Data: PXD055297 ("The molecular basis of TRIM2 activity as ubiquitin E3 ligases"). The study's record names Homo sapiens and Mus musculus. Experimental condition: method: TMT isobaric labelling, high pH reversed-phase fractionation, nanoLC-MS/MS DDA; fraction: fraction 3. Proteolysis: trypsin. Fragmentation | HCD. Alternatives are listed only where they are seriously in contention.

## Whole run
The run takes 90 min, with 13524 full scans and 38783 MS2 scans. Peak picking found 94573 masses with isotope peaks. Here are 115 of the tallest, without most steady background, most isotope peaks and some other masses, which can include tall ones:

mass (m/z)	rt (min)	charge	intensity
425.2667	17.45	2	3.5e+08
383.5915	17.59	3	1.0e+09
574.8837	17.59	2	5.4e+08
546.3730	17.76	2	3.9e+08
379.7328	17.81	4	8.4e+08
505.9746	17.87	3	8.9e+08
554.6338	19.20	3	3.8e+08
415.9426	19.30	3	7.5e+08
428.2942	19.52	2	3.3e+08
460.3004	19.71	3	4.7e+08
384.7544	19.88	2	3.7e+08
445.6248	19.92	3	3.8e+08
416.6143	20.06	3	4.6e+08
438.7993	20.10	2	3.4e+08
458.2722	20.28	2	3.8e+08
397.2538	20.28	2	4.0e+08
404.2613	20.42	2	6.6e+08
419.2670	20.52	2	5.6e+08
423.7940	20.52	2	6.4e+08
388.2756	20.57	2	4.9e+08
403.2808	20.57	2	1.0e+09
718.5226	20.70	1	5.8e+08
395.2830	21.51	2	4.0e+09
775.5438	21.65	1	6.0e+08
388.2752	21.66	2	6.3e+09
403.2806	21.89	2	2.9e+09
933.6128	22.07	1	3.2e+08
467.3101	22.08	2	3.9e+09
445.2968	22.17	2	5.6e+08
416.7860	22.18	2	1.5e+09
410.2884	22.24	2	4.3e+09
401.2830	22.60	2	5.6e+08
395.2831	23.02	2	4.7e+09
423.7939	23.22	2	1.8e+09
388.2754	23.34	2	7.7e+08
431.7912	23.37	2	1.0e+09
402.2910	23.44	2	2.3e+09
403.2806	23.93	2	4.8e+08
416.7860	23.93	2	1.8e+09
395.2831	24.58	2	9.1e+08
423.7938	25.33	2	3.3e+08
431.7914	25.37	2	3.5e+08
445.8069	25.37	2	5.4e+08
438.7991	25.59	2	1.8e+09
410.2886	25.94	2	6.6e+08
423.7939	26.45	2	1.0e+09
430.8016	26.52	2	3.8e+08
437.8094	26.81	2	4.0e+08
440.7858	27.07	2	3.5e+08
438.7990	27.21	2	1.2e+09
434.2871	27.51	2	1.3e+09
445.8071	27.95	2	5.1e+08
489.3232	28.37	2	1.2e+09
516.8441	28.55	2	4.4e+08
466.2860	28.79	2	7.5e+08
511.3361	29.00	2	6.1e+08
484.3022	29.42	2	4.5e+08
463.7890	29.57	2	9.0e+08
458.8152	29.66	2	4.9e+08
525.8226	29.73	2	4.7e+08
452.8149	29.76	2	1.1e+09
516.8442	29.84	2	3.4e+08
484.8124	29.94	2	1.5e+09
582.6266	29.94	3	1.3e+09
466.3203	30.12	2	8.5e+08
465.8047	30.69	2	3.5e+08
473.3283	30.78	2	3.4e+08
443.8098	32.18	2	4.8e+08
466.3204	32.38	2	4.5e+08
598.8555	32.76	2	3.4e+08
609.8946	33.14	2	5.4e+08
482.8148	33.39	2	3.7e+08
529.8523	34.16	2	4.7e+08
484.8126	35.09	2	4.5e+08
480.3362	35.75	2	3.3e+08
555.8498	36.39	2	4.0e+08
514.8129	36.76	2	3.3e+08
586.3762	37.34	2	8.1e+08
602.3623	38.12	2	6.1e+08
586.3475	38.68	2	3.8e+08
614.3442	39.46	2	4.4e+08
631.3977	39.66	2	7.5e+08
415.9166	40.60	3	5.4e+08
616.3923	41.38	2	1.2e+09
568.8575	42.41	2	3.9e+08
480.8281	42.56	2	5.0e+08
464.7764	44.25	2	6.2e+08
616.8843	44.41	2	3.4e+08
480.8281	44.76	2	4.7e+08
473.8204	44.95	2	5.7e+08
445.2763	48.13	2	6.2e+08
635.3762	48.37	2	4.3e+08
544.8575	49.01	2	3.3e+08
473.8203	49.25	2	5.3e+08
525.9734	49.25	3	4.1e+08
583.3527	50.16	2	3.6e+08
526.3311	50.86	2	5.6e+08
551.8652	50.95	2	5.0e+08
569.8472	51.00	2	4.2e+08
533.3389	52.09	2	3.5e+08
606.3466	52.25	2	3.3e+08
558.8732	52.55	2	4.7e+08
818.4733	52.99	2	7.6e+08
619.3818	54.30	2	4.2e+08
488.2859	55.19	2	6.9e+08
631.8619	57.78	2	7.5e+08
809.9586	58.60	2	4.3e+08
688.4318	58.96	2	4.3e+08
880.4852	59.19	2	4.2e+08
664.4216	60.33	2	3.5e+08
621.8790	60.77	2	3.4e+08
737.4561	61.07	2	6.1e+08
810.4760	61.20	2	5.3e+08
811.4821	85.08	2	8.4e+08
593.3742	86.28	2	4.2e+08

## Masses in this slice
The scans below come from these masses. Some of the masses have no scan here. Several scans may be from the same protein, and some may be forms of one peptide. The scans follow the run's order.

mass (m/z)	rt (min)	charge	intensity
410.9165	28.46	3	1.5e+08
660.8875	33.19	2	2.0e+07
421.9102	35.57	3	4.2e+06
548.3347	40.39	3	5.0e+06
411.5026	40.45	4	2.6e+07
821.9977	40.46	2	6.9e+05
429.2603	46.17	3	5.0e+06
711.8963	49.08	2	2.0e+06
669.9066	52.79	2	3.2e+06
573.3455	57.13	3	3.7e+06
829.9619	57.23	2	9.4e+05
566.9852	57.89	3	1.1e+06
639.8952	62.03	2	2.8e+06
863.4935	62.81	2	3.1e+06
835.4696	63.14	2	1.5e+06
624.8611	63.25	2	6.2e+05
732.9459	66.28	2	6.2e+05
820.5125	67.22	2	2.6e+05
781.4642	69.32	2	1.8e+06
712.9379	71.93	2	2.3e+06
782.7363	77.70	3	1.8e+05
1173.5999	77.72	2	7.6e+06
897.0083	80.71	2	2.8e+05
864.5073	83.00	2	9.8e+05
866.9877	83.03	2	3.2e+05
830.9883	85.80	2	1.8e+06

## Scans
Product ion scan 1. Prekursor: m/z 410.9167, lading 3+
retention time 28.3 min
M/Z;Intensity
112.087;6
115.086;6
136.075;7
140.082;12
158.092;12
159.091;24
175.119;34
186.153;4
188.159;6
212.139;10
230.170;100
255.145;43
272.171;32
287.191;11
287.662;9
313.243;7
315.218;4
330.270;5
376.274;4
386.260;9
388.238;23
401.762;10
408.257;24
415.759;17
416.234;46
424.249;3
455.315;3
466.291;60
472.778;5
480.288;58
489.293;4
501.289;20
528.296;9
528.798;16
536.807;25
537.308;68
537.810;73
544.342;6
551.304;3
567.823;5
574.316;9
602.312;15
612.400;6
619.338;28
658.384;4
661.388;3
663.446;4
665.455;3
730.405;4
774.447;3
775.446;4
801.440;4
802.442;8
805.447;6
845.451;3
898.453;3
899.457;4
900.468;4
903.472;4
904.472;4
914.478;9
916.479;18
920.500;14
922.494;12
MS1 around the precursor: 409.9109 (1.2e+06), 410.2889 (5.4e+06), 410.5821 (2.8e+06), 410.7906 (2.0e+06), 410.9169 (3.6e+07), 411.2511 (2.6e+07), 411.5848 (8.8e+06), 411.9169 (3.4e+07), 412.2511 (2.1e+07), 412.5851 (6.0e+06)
Putative peptide: unidentified

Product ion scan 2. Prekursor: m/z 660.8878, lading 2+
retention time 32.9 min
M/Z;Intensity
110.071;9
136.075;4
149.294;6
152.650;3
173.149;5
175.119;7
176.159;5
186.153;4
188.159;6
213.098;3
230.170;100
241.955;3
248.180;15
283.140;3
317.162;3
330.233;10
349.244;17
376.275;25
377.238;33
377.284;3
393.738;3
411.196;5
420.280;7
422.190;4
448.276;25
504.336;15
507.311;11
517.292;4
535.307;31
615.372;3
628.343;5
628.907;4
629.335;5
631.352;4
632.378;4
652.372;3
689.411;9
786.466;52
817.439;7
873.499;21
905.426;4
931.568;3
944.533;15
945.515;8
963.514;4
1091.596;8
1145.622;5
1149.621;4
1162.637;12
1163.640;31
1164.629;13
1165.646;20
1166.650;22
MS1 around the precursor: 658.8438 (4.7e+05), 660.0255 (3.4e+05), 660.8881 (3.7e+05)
Putative peptide: [TMT6plex]-FASPGQQK[TMT6plex] 99%
From: Voltage-gated monoatomic cation channel TMEM109 (Tmem109, Q3UBX0)
Ion assignments:
whole tag: 230.170
internal-PGQ: 283.140
a1: 349.244
y1: 376.275
b1: 377.238
y5++: 393.738
internal-PGQQ: 411.196
a2: 420.280
b2: 448.276
y2: 504.336
a3: 507.311
b3-H2O: 517.292
b3: 535.307
y3-NH3: 615.372
precursor-NH3++: 652.372
y4: 689.411
y5: 786.466
b6: 817.439
y6: 873.499
y7: 944.533

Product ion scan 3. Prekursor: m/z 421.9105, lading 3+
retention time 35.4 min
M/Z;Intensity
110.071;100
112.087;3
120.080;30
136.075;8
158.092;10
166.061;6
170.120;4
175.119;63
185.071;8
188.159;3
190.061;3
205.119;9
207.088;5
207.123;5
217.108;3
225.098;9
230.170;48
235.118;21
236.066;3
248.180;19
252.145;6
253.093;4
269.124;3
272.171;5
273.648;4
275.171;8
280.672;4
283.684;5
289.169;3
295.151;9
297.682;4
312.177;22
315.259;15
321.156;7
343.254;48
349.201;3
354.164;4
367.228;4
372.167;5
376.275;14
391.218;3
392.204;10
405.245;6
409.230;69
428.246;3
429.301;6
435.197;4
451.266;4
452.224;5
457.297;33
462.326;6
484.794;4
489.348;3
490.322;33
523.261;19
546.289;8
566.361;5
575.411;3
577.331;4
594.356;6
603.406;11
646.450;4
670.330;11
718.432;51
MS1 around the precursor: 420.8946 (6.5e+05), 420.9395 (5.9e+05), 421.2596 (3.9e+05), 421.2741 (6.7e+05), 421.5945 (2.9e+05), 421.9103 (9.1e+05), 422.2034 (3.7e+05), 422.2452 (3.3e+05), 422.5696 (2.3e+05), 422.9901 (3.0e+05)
Putative peptide: [TMT6plex]-LFLDHPHR 99%
From: Stalled ribosome sensor GCN1 (Gcn1, E9PVA8)
Ion assignments:
imm(H): 110.071
imm(R-NH3): 112.087
imm(F): 120.080
y1-NH3: 158.092
y1: 175.119
y3++: 205.119
internal-HP-CO: 207.123
internal-DH-CO: 225.098
whole tag: 230.170
internal-HP: 235.118
internal-DH: 253.093
y4++: 273.648
y2-NH3: 295.151
y2: 312.177
a1: 315.259
b1: 343.254
y3-H2O: 391.218
y3-NH3: 392.204
y3: 409.230
b5++: 428.246
a2: 462.326
b2: 490.322
y4: 546.289
a3: 575.411
b3: 603.406
b4: 718.432

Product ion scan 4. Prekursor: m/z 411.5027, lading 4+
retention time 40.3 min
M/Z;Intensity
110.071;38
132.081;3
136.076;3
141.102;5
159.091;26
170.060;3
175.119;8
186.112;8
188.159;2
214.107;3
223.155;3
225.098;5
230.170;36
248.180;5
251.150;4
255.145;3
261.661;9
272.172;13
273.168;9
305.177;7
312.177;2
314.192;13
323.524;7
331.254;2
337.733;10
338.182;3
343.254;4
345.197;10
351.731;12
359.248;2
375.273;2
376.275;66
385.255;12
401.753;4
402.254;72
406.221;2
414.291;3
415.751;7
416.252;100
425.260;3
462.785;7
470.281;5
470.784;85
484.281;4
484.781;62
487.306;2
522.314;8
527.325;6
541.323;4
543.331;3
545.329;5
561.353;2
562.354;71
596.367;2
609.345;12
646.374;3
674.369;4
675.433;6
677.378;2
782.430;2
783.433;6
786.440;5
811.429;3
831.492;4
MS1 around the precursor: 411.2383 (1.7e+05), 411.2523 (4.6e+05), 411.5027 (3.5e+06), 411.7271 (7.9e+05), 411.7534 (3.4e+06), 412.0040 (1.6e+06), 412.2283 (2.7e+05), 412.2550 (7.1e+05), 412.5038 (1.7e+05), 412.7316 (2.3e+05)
Putative peptide: [TMT6plex]-DK[TMT6plex]EHLWK[TMT6plex] 99%
From: NADPH--cytochrome P450 reductase (Por, P37040)
Ion assignments:
imm(H): 110.071
imm(W): 159.091
internal-HL-CO: 223.155
whole tag: 230.170
internal-HL: 251.150
y2-NH3++: 273.168
b4+++: 323.524
b1: 345.197
b2++: 351.731
y1-NH3: 359.248
y1: 376.275
b3++: 416.252
b4++: 484.781
internal-K[TMT6plex]E: 487.306
b5++: 541.323
y2-NH3: 545.329
y2: 562.354
y3: 675.433
b3: 831.492

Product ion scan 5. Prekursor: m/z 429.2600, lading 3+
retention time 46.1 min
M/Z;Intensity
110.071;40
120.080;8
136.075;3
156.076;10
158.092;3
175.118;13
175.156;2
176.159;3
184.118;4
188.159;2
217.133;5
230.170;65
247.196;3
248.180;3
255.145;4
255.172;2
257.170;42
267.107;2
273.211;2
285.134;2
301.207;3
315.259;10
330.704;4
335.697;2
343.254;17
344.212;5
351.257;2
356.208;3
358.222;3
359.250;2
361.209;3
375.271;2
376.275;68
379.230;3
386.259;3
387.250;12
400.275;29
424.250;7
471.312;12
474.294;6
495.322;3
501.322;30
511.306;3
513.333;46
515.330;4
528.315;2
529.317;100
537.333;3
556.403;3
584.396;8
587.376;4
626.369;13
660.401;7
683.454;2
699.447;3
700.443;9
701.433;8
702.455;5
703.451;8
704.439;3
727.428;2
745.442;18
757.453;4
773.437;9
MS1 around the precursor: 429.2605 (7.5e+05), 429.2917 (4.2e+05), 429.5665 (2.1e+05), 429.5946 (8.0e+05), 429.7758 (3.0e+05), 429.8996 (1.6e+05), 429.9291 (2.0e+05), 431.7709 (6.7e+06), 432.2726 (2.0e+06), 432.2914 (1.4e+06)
Putative peptide: [TMT6plex]-LGEPFHK[TMT6plex] 99%
From: Plexin-A4 (Plxna4, Q80UG2)
Ion assignments:
imm(H): 110.071
imm(F): 120.080
whole tag: 230.170
y2++: 257.170
internal-FH: 285.134
a1: 315.259
y3++: 330.704
b1: 343.254
y1-NH3: 359.250
y1: 376.275
y4++: 379.230
b2: 400.275
y2-H2O: 495.322
a3: 501.322
b3-H2O: 511.306
y2: 513.333
b3: 529.317
b4: 626.369
y3: 660.401
a5: 745.442
y4: 757.453
b5: 773.437

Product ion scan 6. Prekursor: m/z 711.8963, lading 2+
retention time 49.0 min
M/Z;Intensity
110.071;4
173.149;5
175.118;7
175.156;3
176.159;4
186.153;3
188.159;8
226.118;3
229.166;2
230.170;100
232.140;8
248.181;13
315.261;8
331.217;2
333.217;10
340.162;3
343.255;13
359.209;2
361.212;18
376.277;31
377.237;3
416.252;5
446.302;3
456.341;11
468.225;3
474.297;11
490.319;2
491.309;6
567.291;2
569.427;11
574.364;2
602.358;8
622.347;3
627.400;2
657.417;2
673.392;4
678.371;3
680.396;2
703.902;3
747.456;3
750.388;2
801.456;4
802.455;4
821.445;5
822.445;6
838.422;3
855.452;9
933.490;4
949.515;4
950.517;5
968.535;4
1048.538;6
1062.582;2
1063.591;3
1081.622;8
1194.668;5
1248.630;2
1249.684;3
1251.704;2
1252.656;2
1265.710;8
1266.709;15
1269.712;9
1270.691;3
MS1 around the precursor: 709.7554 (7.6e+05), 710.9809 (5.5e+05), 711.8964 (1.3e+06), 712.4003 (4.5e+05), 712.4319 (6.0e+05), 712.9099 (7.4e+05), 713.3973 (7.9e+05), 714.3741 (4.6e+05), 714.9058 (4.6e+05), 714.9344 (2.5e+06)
Putative peptide: [TMT6plex]-MLQAQMDK[TMT6plex] 99%
From: Stalled ribosome sensor GCN1 (Gcn1, E9PVA8)
Ion assignments:
whole tag: 230.170
a1: 333.217
b1: 361.212
y1: 376.277
a2: 446.302
b2: 474.297
y2: 491.309
a3: 574.364
b3: 602.358
y3: 622.347
b4: 673.392
b5: 801.456
b5 iso1: 802.455
y5: 821.445
y6: 949.515
y6 iso1: 950.517
y7: 1062.582

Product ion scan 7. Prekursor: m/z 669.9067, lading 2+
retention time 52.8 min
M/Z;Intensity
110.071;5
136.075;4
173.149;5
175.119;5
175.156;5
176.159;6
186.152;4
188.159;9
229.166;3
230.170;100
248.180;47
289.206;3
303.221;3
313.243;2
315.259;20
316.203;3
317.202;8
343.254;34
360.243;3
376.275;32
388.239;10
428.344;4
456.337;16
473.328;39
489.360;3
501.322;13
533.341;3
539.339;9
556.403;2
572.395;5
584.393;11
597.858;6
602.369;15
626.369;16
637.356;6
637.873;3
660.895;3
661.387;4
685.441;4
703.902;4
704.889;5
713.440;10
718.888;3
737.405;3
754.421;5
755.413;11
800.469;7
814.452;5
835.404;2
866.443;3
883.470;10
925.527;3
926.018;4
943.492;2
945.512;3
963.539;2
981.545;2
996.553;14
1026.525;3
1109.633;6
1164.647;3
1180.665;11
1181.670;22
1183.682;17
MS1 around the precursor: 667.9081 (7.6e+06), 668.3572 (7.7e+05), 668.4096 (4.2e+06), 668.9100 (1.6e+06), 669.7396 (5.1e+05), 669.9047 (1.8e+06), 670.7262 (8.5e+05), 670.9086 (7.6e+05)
Putative peptide: [TMT6plex]-LLQESYK[TMT6plex] 99%
From: Kinetochore-associated protein 1 (Kntc1, Q8C3Y4)
Ion assignments:
imm(Y): 136.075
whole tag: 230.170
a1: 315.259
b1: 343.254
y1: 376.275
a2: 428.344
b2: 456.337
y2: 539.339
a3: 556.403
b3: 584.393
y3: 626.369
precursor-H2O++: 660.895
precursor-NH3++: 661.387
a4: 685.441
b4: 713.440
y4-H2O: 737.405
y4: 755.413
b5: 800.469
y5-NH3: 866.443
y5: 883.470
b6: 963.539
y6: 996.553

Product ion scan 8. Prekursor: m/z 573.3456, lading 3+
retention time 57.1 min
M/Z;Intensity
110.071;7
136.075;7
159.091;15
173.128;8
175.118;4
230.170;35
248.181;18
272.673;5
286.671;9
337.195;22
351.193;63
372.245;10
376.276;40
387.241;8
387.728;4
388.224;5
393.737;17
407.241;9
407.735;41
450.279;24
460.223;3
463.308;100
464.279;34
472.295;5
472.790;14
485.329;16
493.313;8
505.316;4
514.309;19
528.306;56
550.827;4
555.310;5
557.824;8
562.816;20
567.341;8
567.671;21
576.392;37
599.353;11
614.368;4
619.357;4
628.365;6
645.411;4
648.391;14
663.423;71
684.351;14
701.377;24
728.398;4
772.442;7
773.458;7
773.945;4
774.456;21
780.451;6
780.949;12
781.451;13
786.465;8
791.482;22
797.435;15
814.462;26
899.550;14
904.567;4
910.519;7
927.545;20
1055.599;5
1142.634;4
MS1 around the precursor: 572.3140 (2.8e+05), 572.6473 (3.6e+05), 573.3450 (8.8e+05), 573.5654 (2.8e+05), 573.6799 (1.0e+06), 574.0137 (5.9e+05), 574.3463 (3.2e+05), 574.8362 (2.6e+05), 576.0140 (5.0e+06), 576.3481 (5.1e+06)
Putative peptide: [TMT6plex]-RGEELLQSLSK[TMT6plex] 99%
From: Stalled ribosome sensor GCN1 (Gcn1, E9PVA8)
Ion assignments:
whole tag: 230.170
b3++: 286.671
b4++: 351.193
y1: 376.276
y5-H2O++: 387.241
y5-NH3++: 387.728
b5++: 407.735
y2: 463.308
b6++: 464.279
b7++: 528.306
b3-NH3: 555.310
b8-H2O++: 562.816
precursor-H2O+++: 567.341
precursor-NH3+++: 567.671
y3: 576.392
b9-H2O++: 619.357
b9++: 628.365
y4-H2O: 645.411
y4: 663.423
b4-NH3: 684.351
b4: 701.377
y5-NH3: 774.456
a5: 786.465
y5: 791.482
b5-NH3: 797.435
b5: 814.462
a6: 899.550
y6: 904.567
b6-NH3: 910.519
b6: 927.545
b7: 1055.599
b8: 1142.634

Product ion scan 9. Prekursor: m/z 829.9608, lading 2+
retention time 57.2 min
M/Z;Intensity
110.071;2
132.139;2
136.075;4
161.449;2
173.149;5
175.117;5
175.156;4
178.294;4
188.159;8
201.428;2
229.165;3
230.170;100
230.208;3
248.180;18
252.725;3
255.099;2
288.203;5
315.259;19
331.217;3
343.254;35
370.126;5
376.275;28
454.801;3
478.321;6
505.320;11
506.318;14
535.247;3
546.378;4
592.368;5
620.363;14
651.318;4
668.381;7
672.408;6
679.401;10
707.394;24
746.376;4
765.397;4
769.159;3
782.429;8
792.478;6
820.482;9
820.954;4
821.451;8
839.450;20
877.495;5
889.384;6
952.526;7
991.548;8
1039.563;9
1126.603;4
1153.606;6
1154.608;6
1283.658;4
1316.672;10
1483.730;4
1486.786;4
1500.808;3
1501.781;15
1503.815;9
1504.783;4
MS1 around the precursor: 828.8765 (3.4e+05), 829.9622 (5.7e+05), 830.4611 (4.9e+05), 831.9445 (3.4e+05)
Putative peptide: [TMT6plex]-LYNSIGNYEK[TMT6plex] 99%
From: Amyloid protein-binding protein 2 (Appbp2, Q9DAX9)
Ion assignments:
imm(Y): 136.075
whole tag: 230.170
a1: 315.259
b1: 343.254
y1: 376.275
a2: 478.321
y2: 505.320
b2: 506.318
a3: 592.368
b3: 620.363
y3: 668.381
a4: 679.401
b4: 707.394
y4-NH3: 765.397
y4: 782.429
a5: 792.478
b5: 820.482
precursor-H2O++: 820.954
precursor-NH3++: 821.451
y5: 839.450
b6: 877.495
y6: 952.526
b7: 991.548
y7: 1039.563
y8: 1153.606
b8: 1154.608
b9: 1283.658
y9: 1316.672

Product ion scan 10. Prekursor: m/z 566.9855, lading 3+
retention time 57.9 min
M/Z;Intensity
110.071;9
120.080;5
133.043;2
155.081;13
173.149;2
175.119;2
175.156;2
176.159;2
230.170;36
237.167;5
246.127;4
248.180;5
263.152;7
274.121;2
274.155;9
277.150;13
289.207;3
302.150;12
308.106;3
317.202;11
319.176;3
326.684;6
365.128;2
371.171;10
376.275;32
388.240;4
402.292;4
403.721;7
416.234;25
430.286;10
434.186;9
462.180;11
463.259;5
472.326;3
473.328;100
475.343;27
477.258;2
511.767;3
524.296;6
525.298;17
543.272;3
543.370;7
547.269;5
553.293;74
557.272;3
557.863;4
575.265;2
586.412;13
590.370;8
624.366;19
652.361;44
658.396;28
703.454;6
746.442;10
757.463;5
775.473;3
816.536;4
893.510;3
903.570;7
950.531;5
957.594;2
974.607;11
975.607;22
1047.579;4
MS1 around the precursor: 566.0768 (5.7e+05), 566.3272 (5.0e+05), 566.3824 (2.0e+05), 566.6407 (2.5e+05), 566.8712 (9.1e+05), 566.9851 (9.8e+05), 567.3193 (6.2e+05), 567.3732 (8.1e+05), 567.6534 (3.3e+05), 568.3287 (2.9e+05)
Putative peptide: [TMT6plex]-GEHVPGFC[Carbamidomethyl]LPK[TMT6plex] 99%
From: Stalled ribosome sensor GCN1 (Gcn1, E9PVA8)
Ion assignments:
imm(H): 110.071
imm(F): 120.080
imm(C(cam)): 133.043
internal-PG: 155.081
whole tag: 230.170
y2++: 237.167
internal-C[Carbamidomethyl]L-CO: 246.127
internal-C[Carbamidomethyl]L: 274.121
b3++: 277.150
internal-PGF: 302.150
internal-FC[Carbamidomethyl]: 308.106
b4++: 326.684
internal-GFC[Carbamidomethyl]: 365.128
internal-C[Carbamidomethyl]LP: 371.171
y1: 376.275
a2: 388.240
b6++: 403.721
b2: 416.234
internal-PGFC[Carbamidomethyl]: 462.180
y2: 473.328
b7++: 477.258
y7++: 524.296
a3: 525.298
b3: 553.293
b8++: 557.272
internal-PGFC[Carbamidomethyl]L: 575.265
y3: 586.412
a4: 624.366
b4: 652.361
y4: 746.442
y5: 893.510
y6: 950.531
y7: 1047.579

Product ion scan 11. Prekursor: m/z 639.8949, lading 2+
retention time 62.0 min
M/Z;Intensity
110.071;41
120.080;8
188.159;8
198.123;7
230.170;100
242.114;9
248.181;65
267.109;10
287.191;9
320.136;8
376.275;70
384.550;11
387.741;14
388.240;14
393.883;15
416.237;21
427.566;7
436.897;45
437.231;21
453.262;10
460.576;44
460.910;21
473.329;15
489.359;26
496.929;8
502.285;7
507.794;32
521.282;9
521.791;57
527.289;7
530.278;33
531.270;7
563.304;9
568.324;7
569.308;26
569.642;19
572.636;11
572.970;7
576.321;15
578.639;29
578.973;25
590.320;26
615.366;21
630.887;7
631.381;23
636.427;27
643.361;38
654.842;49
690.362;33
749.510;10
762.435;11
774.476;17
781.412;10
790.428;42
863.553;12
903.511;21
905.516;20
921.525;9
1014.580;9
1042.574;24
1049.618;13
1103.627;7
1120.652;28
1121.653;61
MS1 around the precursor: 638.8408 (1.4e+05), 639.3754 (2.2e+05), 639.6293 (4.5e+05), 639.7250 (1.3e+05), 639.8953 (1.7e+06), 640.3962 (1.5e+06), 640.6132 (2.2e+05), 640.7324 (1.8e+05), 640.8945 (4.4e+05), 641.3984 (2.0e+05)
Putative peptide: [TMT6plex]-GENLFLK[TMT6plex] 50%; alternatively [TMT6plex]-GENIFIK[TMT6plex] 50%
The sequence fits with Ile and with Leu.
From: Integrator complex subunit 10 (Ints10, Q8K2A7) (or a close relative)
Ion assignments for the first candidate:
imm(F): 120.080
whole tag: 230.170
b1: 287.191
y1: 376.275
a2: 388.240
b2: 416.237
y2: 489.359
a3: 502.285
b3: 530.278
a4: 615.366
precursor-H2O++: 630.887
precursor-NH3++: 631.381
y3: 636.427
b4: 643.361
y4: 749.510
a5: 762.435
b5: 790.428
y5: 863.553
b6: 903.511

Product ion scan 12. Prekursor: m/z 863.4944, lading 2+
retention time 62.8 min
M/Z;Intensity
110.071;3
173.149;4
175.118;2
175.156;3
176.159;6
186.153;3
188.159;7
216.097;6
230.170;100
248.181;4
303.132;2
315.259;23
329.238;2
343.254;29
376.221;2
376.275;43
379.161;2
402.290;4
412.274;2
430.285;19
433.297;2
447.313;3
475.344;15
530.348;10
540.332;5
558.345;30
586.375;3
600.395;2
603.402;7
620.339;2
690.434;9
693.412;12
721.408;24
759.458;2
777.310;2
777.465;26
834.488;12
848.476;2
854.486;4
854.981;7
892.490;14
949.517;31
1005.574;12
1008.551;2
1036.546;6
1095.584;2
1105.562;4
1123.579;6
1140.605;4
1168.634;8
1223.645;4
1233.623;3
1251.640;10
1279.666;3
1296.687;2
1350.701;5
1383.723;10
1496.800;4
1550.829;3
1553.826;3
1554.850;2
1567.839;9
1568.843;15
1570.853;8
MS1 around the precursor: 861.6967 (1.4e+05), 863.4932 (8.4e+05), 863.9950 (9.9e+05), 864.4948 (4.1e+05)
Putative peptide: [TMT6plex]-LSQYLDSSQVK[TMT6plex] 99%
From: Stalled ribosome sensor GCN1 (Gcn1, E9PVA8)
Ion assignments:
internal-SQ: 216.097
whole tag: 230.170
internal-SSQ: 303.132
a1: 315.259
b1: 343.254
y1: 376.275
internal-SQY: 379.161
a2: 402.290
b2-H2O: 412.274
b2: 430.285
y2: 475.344
a3: 530.348
b3-H2O: 540.332
b3: 558.345
y3-NH3: 586.375
y3: 603.402
y4: 690.434
a4: 693.412
b4: 721.408
y5-H2O: 759.458
y5: 777.465
b5: 834.488
precursor-H2O++: 854.486
precursor-NH3++: 854.981
y6: 892.490
b6: 949.517
y7: 1005.574
a7: 1008.551
b7: 1036.546
a8: 1095.584
b8-H2O: 1105.562
b8: 1123.579
y8: 1168.634
a9: 1223.645
b9-H2O: 1233.623
b9: 1251.640
y9-NH3: 1279.666
y9: 1296.687
b10: 1350.701
y10: 1383.723

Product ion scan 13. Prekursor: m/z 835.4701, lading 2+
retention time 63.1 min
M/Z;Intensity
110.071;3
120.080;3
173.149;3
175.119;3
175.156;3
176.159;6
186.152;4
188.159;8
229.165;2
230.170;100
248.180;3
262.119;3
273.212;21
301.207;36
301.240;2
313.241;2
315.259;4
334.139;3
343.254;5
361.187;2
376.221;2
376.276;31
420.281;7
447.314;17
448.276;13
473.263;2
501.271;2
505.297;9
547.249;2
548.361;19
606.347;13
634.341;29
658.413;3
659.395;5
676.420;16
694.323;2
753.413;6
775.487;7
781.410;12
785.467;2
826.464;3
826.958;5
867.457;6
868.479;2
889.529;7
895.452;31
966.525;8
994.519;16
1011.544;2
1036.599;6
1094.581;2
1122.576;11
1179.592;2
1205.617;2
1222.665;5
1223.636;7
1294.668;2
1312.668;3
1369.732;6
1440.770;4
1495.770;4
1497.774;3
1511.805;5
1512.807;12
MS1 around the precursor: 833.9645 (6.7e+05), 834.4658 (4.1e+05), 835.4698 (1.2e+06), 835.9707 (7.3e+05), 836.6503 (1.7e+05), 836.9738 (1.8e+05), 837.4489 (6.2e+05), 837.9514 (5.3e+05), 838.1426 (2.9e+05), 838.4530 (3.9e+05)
Putative peptide: [TMT6plex]-AFGEFNVQTAK[TMT6plex] 99%
From: Amyloid protein-binding protein 2 (Appbp2, Q9DAX9)
Ion assignments:
imm(F): 120.080
whole tag: 230.170
internal-FN: 262.119
a1: 273.212
b1: 301.207
internal-FGE: 334.139
internal-FNV: 361.187
y1: 376.276
a2: 420.281
y2: 447.314
b2: 448.276
b3: 505.297
y3: 548.361
a4: 606.347
b4: 634.341
y4-H2O: 658.413
y4-NH3: 659.395
y4: 676.420
a5: 753.413
y5: 775.487
b5: 781.410
precursor-H2O++: 826.464
precursor-NH3++: 826.958
a6: 867.457
y6: 889.529
b6: 895.452
a7: 966.525
b7: 994.519
y7: 1036.599
a8: 1094.581
b8: 1122.576
b9-H2O: 1205.617
y9: 1222.665
b9: 1223.636
b10: 1294.668
y10: 1369.732

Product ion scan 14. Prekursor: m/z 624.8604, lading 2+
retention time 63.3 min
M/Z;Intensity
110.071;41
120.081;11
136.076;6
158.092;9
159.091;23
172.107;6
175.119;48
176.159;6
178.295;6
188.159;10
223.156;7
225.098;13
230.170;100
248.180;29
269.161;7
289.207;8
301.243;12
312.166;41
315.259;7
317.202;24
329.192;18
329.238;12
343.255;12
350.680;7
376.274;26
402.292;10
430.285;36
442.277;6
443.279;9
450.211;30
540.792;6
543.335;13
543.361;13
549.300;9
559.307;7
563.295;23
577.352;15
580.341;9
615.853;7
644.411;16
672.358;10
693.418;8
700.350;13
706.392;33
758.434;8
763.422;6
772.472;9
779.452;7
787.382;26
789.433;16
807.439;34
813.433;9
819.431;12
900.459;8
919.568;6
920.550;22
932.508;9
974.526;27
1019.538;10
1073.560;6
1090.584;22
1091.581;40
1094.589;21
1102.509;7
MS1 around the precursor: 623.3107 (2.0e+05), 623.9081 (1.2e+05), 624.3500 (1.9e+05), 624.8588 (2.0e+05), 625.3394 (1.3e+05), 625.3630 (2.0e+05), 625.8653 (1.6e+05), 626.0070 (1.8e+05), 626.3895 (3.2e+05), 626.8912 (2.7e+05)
Putative peptide: [TMT6plex]-SLFETLPGR 99%
From: Integrator complex subunit 10 (Ints10, Q8K2A7)
Ion assignments:
imm(F): 120.081
y1-NH3: 158.092
y1: 175.119
whole tag: 230.170
a1: 289.207
y3-NH3: 312.166
b1: 317.202
y3: 329.192
a2: 402.292
b2: 430.285
y4: 442.277
b3: 577.352
precursor-H2O++: 615.853
y6: 672.358
b4: 706.392
a5: 779.452
b5-H2O: 789.433
b5: 807.439
y7: 819.431
y8: 932.508
Probable second peptide in the scan: [TMT6plex]-LSLTQSDISHIGSMR, 3+, precursor 625.34. Ions: y4 450.211, y5 563.295, b4 644.411, y6 700.350, b5 772.472, y7 787.382, b7 974.526

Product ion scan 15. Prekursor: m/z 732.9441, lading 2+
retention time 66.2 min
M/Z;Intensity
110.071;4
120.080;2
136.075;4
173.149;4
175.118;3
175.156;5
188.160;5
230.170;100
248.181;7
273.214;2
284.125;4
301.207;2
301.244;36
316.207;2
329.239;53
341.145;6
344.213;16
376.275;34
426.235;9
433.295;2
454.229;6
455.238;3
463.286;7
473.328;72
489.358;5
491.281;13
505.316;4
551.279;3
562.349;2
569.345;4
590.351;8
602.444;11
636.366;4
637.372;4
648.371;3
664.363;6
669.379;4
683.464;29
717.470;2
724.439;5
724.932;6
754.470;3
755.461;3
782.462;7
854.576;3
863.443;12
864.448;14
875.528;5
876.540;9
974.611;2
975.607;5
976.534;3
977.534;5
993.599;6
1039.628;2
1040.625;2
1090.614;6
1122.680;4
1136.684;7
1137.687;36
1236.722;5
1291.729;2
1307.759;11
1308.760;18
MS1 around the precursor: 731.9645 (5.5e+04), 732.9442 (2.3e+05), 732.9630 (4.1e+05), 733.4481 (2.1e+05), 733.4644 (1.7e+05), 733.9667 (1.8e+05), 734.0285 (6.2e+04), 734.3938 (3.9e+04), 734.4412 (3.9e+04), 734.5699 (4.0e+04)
Putative peptide: [TMT6plex]-NFVGTDIIK[TMT6plex] 99%
From: Kinetochore-associated protein 1 (Kntc1, Q8C3Y4)
Ion assignments:
imm(F): 120.080
whole tag: 230.170
b1: 344.213
y1: 376.275
a2: 463.286
y2: 489.358
b2: 491.281
a3: 562.349
b3: 590.351
y3: 602.444
y4: 717.470
precursor-NH3++: 724.439
b6: 863.443
y7: 974.611
b7: 976.534
Probable second peptide in the scan: [TMT6plex]-VPGEGLPLPK[TMT6plex], 2+, precursor 732.96. Ions: y2 473.328, b5 669.379, y4 683.464, b6 782.462, y8 1039.628, y9 1136.684

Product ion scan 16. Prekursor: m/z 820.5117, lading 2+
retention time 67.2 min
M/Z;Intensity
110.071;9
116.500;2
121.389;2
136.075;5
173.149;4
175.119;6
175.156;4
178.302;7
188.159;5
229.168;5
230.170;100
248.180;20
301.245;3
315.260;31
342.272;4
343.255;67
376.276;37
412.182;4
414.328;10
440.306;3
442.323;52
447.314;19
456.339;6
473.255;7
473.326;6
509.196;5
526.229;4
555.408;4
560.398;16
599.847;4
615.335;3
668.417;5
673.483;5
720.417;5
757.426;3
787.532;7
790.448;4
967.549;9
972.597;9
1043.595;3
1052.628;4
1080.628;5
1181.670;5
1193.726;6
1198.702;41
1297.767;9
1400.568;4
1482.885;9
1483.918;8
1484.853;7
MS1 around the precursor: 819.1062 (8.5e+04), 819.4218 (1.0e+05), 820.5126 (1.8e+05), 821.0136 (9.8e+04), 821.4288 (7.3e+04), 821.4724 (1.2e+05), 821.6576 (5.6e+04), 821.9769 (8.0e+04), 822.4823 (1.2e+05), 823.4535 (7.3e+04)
Putative peptide: [TMT6plex]-IVPEGQNILAK[TMT6plex] 99%
From: Kinetochore-associated protein 1 (Kntc1, Q8C3Y4)
Ion assignments:
whole tag: 230.170
a1: 315.260
b1: 343.255
y1: 376.276
internal-PEGQ: 412.182
a2: 414.328
b2: 442.323
y2: 447.314
internal-PEGQN: 526.229
y3: 560.398
b4: 668.417
y4: 673.483
y5: 787.532
b7: 967.549
y7: 972.597
a8: 1052.628
b8: 1080.628
y9-NH3: 1181.670
y9: 1198.702
y10: 1297.767

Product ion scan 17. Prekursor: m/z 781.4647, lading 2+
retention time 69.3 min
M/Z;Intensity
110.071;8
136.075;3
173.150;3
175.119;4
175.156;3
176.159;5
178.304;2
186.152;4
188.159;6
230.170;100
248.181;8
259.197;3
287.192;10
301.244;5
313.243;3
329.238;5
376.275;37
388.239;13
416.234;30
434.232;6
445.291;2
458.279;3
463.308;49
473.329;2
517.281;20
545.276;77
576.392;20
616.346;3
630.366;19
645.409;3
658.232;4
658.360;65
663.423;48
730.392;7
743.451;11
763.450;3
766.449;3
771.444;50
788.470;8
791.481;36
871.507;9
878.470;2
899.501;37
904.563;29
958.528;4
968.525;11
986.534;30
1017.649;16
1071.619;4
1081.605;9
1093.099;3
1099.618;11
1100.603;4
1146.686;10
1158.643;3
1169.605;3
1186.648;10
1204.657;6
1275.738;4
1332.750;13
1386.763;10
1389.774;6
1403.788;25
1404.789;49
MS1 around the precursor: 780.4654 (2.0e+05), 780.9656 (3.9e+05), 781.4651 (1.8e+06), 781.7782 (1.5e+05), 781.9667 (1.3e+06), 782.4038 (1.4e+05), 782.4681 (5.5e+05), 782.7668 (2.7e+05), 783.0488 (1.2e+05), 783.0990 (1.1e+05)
Relative to scan 8, this peptide measures about 156.10 Da lighter. Shared peaks include scan 8's y1, y2, y3, y4, y5 and y6. Moved by the same mass: that scan's b4 to 545.276 (b3 here), b5 to 658.360 (b4 here), b6 to 771.444 (b5 here), b7 to 899.501 (b6 here), b8 to 986.534 (b7 here).
Putative peptide: [TMT6plex]-GEELLQSLSK[TMT6plex] 99%
From: Stalled ribosome sensor GCN1 (Gcn1, E9PVA8)
Ion assignments:
whole tag: 230.170
a1: 259.197
b1: 287.192
y1: 376.275
a2: 388.239
b2: 416.234
y2: 463.308
a3: 517.281
b3: 545.276
y3: 576.392
a4: 630.366
y4-H2O: 645.409
b4: 658.360
y4: 663.423
a5: 743.451
b5: 771.444
y5: 791.481
a6: 871.507
b6: 899.501
y6: 904.563
b7-H2O: 968.525
b7: 986.534
y7: 1017.649
a8: 1071.619
b8-H2O: 1081.605
b8: 1099.618
y8: 1146.686
b9: 1186.648
y9: 1275.738

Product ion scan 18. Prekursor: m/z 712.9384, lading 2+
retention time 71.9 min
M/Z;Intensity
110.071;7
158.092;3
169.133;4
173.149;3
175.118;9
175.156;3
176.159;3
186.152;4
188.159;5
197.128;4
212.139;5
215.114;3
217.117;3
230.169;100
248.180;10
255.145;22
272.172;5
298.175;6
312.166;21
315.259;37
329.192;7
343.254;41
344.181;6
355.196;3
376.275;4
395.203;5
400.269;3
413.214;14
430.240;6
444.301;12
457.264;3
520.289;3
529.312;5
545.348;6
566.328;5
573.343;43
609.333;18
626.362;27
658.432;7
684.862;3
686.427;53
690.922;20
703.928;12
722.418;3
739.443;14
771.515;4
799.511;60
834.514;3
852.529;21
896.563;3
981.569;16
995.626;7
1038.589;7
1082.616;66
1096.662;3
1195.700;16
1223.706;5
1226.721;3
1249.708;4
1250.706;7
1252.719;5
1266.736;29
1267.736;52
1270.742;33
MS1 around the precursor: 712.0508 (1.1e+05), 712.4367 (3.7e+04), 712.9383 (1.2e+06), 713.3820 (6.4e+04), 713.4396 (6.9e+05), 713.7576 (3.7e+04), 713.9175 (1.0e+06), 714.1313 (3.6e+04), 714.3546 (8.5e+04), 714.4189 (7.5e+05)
Putative peptide: [TMT6plex]-ITEIIPVTGPR 99%
From: Plexin-A4 (Plxna4, Q80UG2)
Ion assignments:
y1-NH3: 158.092
internal-PV-CO: 169.133
y1: 175.118
internal-PV: 197.128
whole tag: 230.169
y2-NH3: 255.145
y2: 272.172
internal-PVT: 298.175
y3-NH3: 312.166
a1: 315.259
y3: 329.192
b1: 343.254
internal-TEI: 344.181
internal-PVTG: 355.196
y4-NH3: 413.214
y4: 430.240
b2: 444.301
internal-TEII: 457.264
y5: 529.312
a3: 545.348
b3: 573.343
y6-NH3: 609.333
y6: 626.362
a4: 658.432
b4: 686.427
precursor-H2O++: 703.928
y7-NH3: 722.418
y7: 739.443
a5: 771.515
b5: 799.511
y8-H2O: 834.514
y8: 852.529
b6: 896.563
y9: 981.569
b7: 995.626
y10: 1082.616

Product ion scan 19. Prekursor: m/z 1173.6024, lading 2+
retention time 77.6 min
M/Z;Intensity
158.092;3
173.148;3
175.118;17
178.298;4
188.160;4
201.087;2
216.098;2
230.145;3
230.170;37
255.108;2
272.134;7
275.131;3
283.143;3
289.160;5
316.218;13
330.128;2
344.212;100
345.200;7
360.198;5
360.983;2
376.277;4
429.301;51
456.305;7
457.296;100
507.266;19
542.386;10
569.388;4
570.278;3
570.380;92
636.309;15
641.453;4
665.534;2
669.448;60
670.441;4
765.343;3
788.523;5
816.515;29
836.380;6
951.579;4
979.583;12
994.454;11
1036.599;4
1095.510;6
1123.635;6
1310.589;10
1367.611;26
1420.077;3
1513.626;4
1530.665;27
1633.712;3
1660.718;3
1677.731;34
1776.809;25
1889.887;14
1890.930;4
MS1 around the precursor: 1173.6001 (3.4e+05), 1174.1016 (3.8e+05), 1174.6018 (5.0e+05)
Putative peptide: [TMT6plex]-NIIVFYGSQTGTAEEFANR 99%
From: NADPH--cytochrome P450 reductase (Por, P37040)
Ion assignments:
y1-NH3: 158.092
y1: 175.118
internal-AE: 201.087
internal-SQ: 216.098
whole tag: 230.170
y2-NH3: 272.134
y2: 289.160
a1: 316.218
internal-AEE: 330.128
b1: 344.212
y3: 360.198
a2: 429.301
b2: 457.296
y4: 507.266
a3: 542.386
b3: 570.380
y5: 636.309
a4: 641.453
b4: 669.448
y6: 765.343
a5: 788.523
b5: 816.515
y7: 836.380
a6: 951.579
b6: 979.583
y9: 994.454
b7: 1036.599
y10: 1095.510
b8: 1123.635
y12: 1310.589
y13: 1367.611
y14: 1530.665
y15-NH3: 1660.718
y15: 1677.731
y16: 1776.809
y17: 1889.887

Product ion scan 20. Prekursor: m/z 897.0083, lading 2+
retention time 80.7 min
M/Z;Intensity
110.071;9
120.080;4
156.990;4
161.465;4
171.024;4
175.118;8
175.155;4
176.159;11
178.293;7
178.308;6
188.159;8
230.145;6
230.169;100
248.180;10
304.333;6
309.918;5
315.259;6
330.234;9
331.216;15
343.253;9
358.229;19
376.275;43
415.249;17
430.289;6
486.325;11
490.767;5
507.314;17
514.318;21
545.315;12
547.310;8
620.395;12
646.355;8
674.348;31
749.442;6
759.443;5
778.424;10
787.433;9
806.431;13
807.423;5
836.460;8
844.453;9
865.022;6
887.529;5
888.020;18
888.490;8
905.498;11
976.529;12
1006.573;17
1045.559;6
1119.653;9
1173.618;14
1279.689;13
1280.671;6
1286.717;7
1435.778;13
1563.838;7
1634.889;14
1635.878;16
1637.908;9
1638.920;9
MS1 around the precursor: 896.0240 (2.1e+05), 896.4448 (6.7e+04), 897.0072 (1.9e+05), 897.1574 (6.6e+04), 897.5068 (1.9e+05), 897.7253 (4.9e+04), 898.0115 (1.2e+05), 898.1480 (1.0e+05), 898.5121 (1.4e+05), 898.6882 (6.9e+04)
Putative peptide: [TMT6plex]-QGVC[Carbamidomethyl]IGLSEIMK[TMT6plex] 99%
From: Stalled ribosome sensor GCN1 (Gcn1, E9PVA8)
Ion assignments:
whole tag: 230.169
a1: 330.234
b1: 358.229
y1: 376.275
b2: 415.249
a3: 486.325
y2: 507.314
b3: 514.318
y3: 620.395
a4: 646.355
b4: 674.348
y4: 749.442
b5: 787.433
b6: 844.453
precursor-NH3++: 888.490
y7: 1006.573
y8: 1119.653
b9: 1173.618
y9: 1279.689
y11: 1435.778

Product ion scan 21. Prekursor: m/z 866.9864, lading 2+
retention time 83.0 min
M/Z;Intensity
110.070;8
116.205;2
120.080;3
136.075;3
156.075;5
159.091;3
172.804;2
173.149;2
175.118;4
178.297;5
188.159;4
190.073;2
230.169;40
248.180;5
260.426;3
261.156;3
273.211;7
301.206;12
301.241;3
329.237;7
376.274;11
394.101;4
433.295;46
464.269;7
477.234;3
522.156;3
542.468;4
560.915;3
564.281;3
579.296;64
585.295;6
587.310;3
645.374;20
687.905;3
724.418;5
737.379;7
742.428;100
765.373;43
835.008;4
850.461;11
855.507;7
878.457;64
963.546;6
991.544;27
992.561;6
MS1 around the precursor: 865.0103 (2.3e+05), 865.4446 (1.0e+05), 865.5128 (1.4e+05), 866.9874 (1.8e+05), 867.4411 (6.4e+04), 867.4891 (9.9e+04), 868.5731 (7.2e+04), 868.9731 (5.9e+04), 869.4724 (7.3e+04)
Putative peptide: [TMT6plex]-AYDWLIPPDGK[TMT6plex] 99%
From: Mitochondrial thiamine pyrophosphate carrier (Slc25a19, Q9DAM5)
Ion assignments:
imm(Y): 136.075
imm(W): 159.091
whole tag: 230.169
a1: 273.211
b1: 301.206
y1: 376.274
y2: 433.295
b2: 464.269
b3: 579.296
y4: 645.374
y5-H2O: 724.418
a4: 737.379
y5: 742.428
b4: 765.373
a5: 850.461
y6: 855.507
b5: 878.457
a6: 963.546
b6: 991.544

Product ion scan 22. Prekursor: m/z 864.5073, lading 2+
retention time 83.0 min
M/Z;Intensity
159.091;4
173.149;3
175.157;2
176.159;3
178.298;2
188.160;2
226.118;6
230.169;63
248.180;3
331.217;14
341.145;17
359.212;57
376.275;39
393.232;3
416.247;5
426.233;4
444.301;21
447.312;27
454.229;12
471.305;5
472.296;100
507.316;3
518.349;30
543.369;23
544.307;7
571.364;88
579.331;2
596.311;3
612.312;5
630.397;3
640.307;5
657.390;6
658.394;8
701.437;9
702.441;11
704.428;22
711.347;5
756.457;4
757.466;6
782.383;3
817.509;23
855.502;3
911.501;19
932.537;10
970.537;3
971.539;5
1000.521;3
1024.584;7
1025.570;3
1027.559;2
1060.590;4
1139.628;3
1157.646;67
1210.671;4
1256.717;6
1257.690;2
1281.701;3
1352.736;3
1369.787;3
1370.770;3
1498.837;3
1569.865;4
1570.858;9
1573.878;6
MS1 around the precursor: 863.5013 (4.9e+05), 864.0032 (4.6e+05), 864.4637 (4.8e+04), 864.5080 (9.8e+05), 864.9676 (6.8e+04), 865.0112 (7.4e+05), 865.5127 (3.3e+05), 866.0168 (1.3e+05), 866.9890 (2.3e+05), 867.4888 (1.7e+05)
Putative peptide: [TMT6plex]-ELVPQDLWAAK[TMT6plex] 99%
From: Integrator complex subunit 10 (Ints10, Q8K2A7)
Ion assignments:
imm(W): 159.091
internal-PQ: 226.118
whole tag: 230.169
a1: 331.217
internal-PQD: 341.145
b1: 359.212
y1: 376.275
a2: 444.301
y2: 447.312
internal-PQDL: 454.229
b2: 472.296
y3: 518.349
a3: 543.369
b3: 571.364
y8++: 579.331
internal-PQDLW: 640.307
y4: 704.428
internal-PQDLWA: 711.347
y5: 817.509
precursor-H2O++: 855.502
b6: 911.501
y6: 932.537
b7: 1024.584
y7: 1060.590
y8-H2O: 1139.628
y8: 1157.646
b8: 1210.671
y9: 1256.717
b9: 1281.701
b10: 1352.736

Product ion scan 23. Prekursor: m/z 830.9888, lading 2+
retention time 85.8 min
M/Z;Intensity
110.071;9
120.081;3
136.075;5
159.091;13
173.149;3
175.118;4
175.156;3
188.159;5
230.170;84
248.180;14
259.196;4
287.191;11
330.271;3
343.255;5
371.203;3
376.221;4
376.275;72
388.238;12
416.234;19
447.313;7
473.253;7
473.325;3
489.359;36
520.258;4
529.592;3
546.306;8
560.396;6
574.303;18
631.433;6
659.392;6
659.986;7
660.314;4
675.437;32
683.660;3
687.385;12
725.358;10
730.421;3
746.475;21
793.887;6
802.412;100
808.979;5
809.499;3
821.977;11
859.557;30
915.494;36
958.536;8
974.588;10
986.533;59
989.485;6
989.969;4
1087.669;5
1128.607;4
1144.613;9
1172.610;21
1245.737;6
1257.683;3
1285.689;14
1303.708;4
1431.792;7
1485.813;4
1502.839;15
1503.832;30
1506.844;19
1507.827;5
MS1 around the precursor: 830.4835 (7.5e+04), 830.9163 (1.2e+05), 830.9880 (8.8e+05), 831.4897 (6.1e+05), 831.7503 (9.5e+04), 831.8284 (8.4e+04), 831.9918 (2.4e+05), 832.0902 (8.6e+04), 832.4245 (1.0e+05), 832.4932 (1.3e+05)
Putative peptide: [TMT6plex]-GEGTLDLAWLK[TMT6plex] 99%
From: Plexin-A4 (Plxna4, Q80UG2)
Ion assignments:
imm(W): 159.091
whole tag: 230.170
a1: 259.196
b1: 287.191
y1: 376.275
a2: 388.238
b2: 416.234
b3: 473.253
y2: 489.359
a4: 546.306
b4: 574.303
a5: 659.392
y3: 675.437
b5: 687.385
y4: 746.475
b6: 802.412
precursor-H2O++: 821.977
y5: 859.557
b7: 915.494
a8: 958.536
y6: 974.588
b8: 986.533
y7: 1087.669
a9: 1144.613
b9: 1172.610
y9: 1245.737
b10: 1285.689

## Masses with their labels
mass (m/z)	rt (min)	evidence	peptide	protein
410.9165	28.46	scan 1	unlabelled	-
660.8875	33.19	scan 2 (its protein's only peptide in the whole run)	[TMT6plex]-FASPGQQK[TMT6plex]	Tmem109 (rests on one peptide)
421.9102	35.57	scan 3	[TMT6plex]-LFLDHPHR	Gcn1
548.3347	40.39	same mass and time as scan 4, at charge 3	[TMT6plex]-DK[TMT6plex]EHLWK[TMT6plex]	Por
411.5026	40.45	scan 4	[TMT6plex]-DK[TMT6plex]EHLWK[TMT6plex]	Por
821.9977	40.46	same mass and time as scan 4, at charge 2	[TMT6plex]-DK[TMT6plex]EHLWK[TMT6plex]	Por
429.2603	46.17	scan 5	[TMT6plex]-LGEPFHK[TMT6plex]	Plxna4
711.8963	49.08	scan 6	[TMT6plex]-MLQAQMDK[TMT6plex]	Gcn1
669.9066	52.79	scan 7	[TMT6plex]-LLQESYK[TMT6plex]	Kntc1
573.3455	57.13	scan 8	[TMT6plex]-RGEELLQSLSK[TMT6plex]	Gcn1
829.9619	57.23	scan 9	[TMT6plex]-LYNSIGNYEK[TMT6plex]	Appbp2
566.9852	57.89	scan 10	[TMT6plex]-GEHVPGFC[Carbamidomethyl]LPK[TMT6plex]	Gcn1
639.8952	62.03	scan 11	[TMT6plex]-GENLFLK[TMT6plex] (I or L uncertain)	Ints10 (or a close relative)
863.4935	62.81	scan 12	[TMT6plex]-LSQYLDSSQVK[TMT6plex]	Gcn1
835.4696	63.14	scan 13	[TMT6plex]-AFGEFNVQTAK[TMT6plex]	Appbp2
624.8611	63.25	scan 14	[TMT6plex]-SLFETLPGR	Ints10
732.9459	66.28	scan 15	[TMT6plex]-NFVGTDIIK[TMT6plex]	Kntc1
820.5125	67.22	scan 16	[TMT6plex]-IVPEGQNILAK[TMT6plex]	Kntc1
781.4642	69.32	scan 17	[TMT6plex]-GEELLQSLSK[TMT6plex]	Gcn1
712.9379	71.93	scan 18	[TMT6plex]-ITEIIPVTGPR	Plxna4
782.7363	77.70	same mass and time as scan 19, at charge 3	[TMT6plex]-NIIVFYGSQTGTAEEFANR	Por
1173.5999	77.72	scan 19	[TMT6plex]-NIIVFYGSQTGTAEEFANR	Por
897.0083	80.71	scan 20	[TMT6plex]-QGVC[Carbamidomethyl]IGLSEIMK[TMT6plex]	Gcn1
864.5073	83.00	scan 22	[TMT6plex]-ELVPQDLWAAK[TMT6plex]	Ints10
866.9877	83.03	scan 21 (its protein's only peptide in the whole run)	[TMT6plex]-AYDWLIPPDGK[TMT6plex]	Slc25a19 (rests on one peptide)
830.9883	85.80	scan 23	[TMT6plex]-GEGTLDLAWLK[TMT6plex]	Plxna4

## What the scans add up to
- Scans 3, 6, 8, 10, 12, 17 and 20: 7 peptides of Stalled ribosome sensor GCN1 (Gcn1, E9PVA8). These scans cover residues 549-556, 833-840, 1244-1254, 1981-1992, 2248-2258 and 2624-2634 of its 2671 residues.
- Scans 4 and 19: 2 peptides of NADPH--cytochrome P450 reductase (Por, P37040). These scans cover residues 79-97 and 612-618 of its 678 residues.
- Scans 5, 18 and 23: 3 peptides of Plexin-A4 (Plxna4, Q80UG2). These scans cover residues 148-154, 376-386 and 859-869 of its 1893 residues.
- Scans 7, 15 and 16: 3 peptides of Kinetochore-associated protein 1 (Kntc1, Q8C3Y4). These scans cover residues 247-255, 616-626 and 832-838 of its 2207 residues.
- Scans 9 and 13: 2 peptides of Amyloid protein-binding protein 2 (Appbp2, Q9DAX9). These scans cover residues 420-430 and 523-532 of its 585 residues.
- Scans 11, 14 and 22: 3 peptides of Integrator complex subunit 10 (Ints10, Q8K2A7). These scans cover residues 16-26, 101-109 and 600-606 of its 710 residues. 1 of the peptides could also come from a close relative.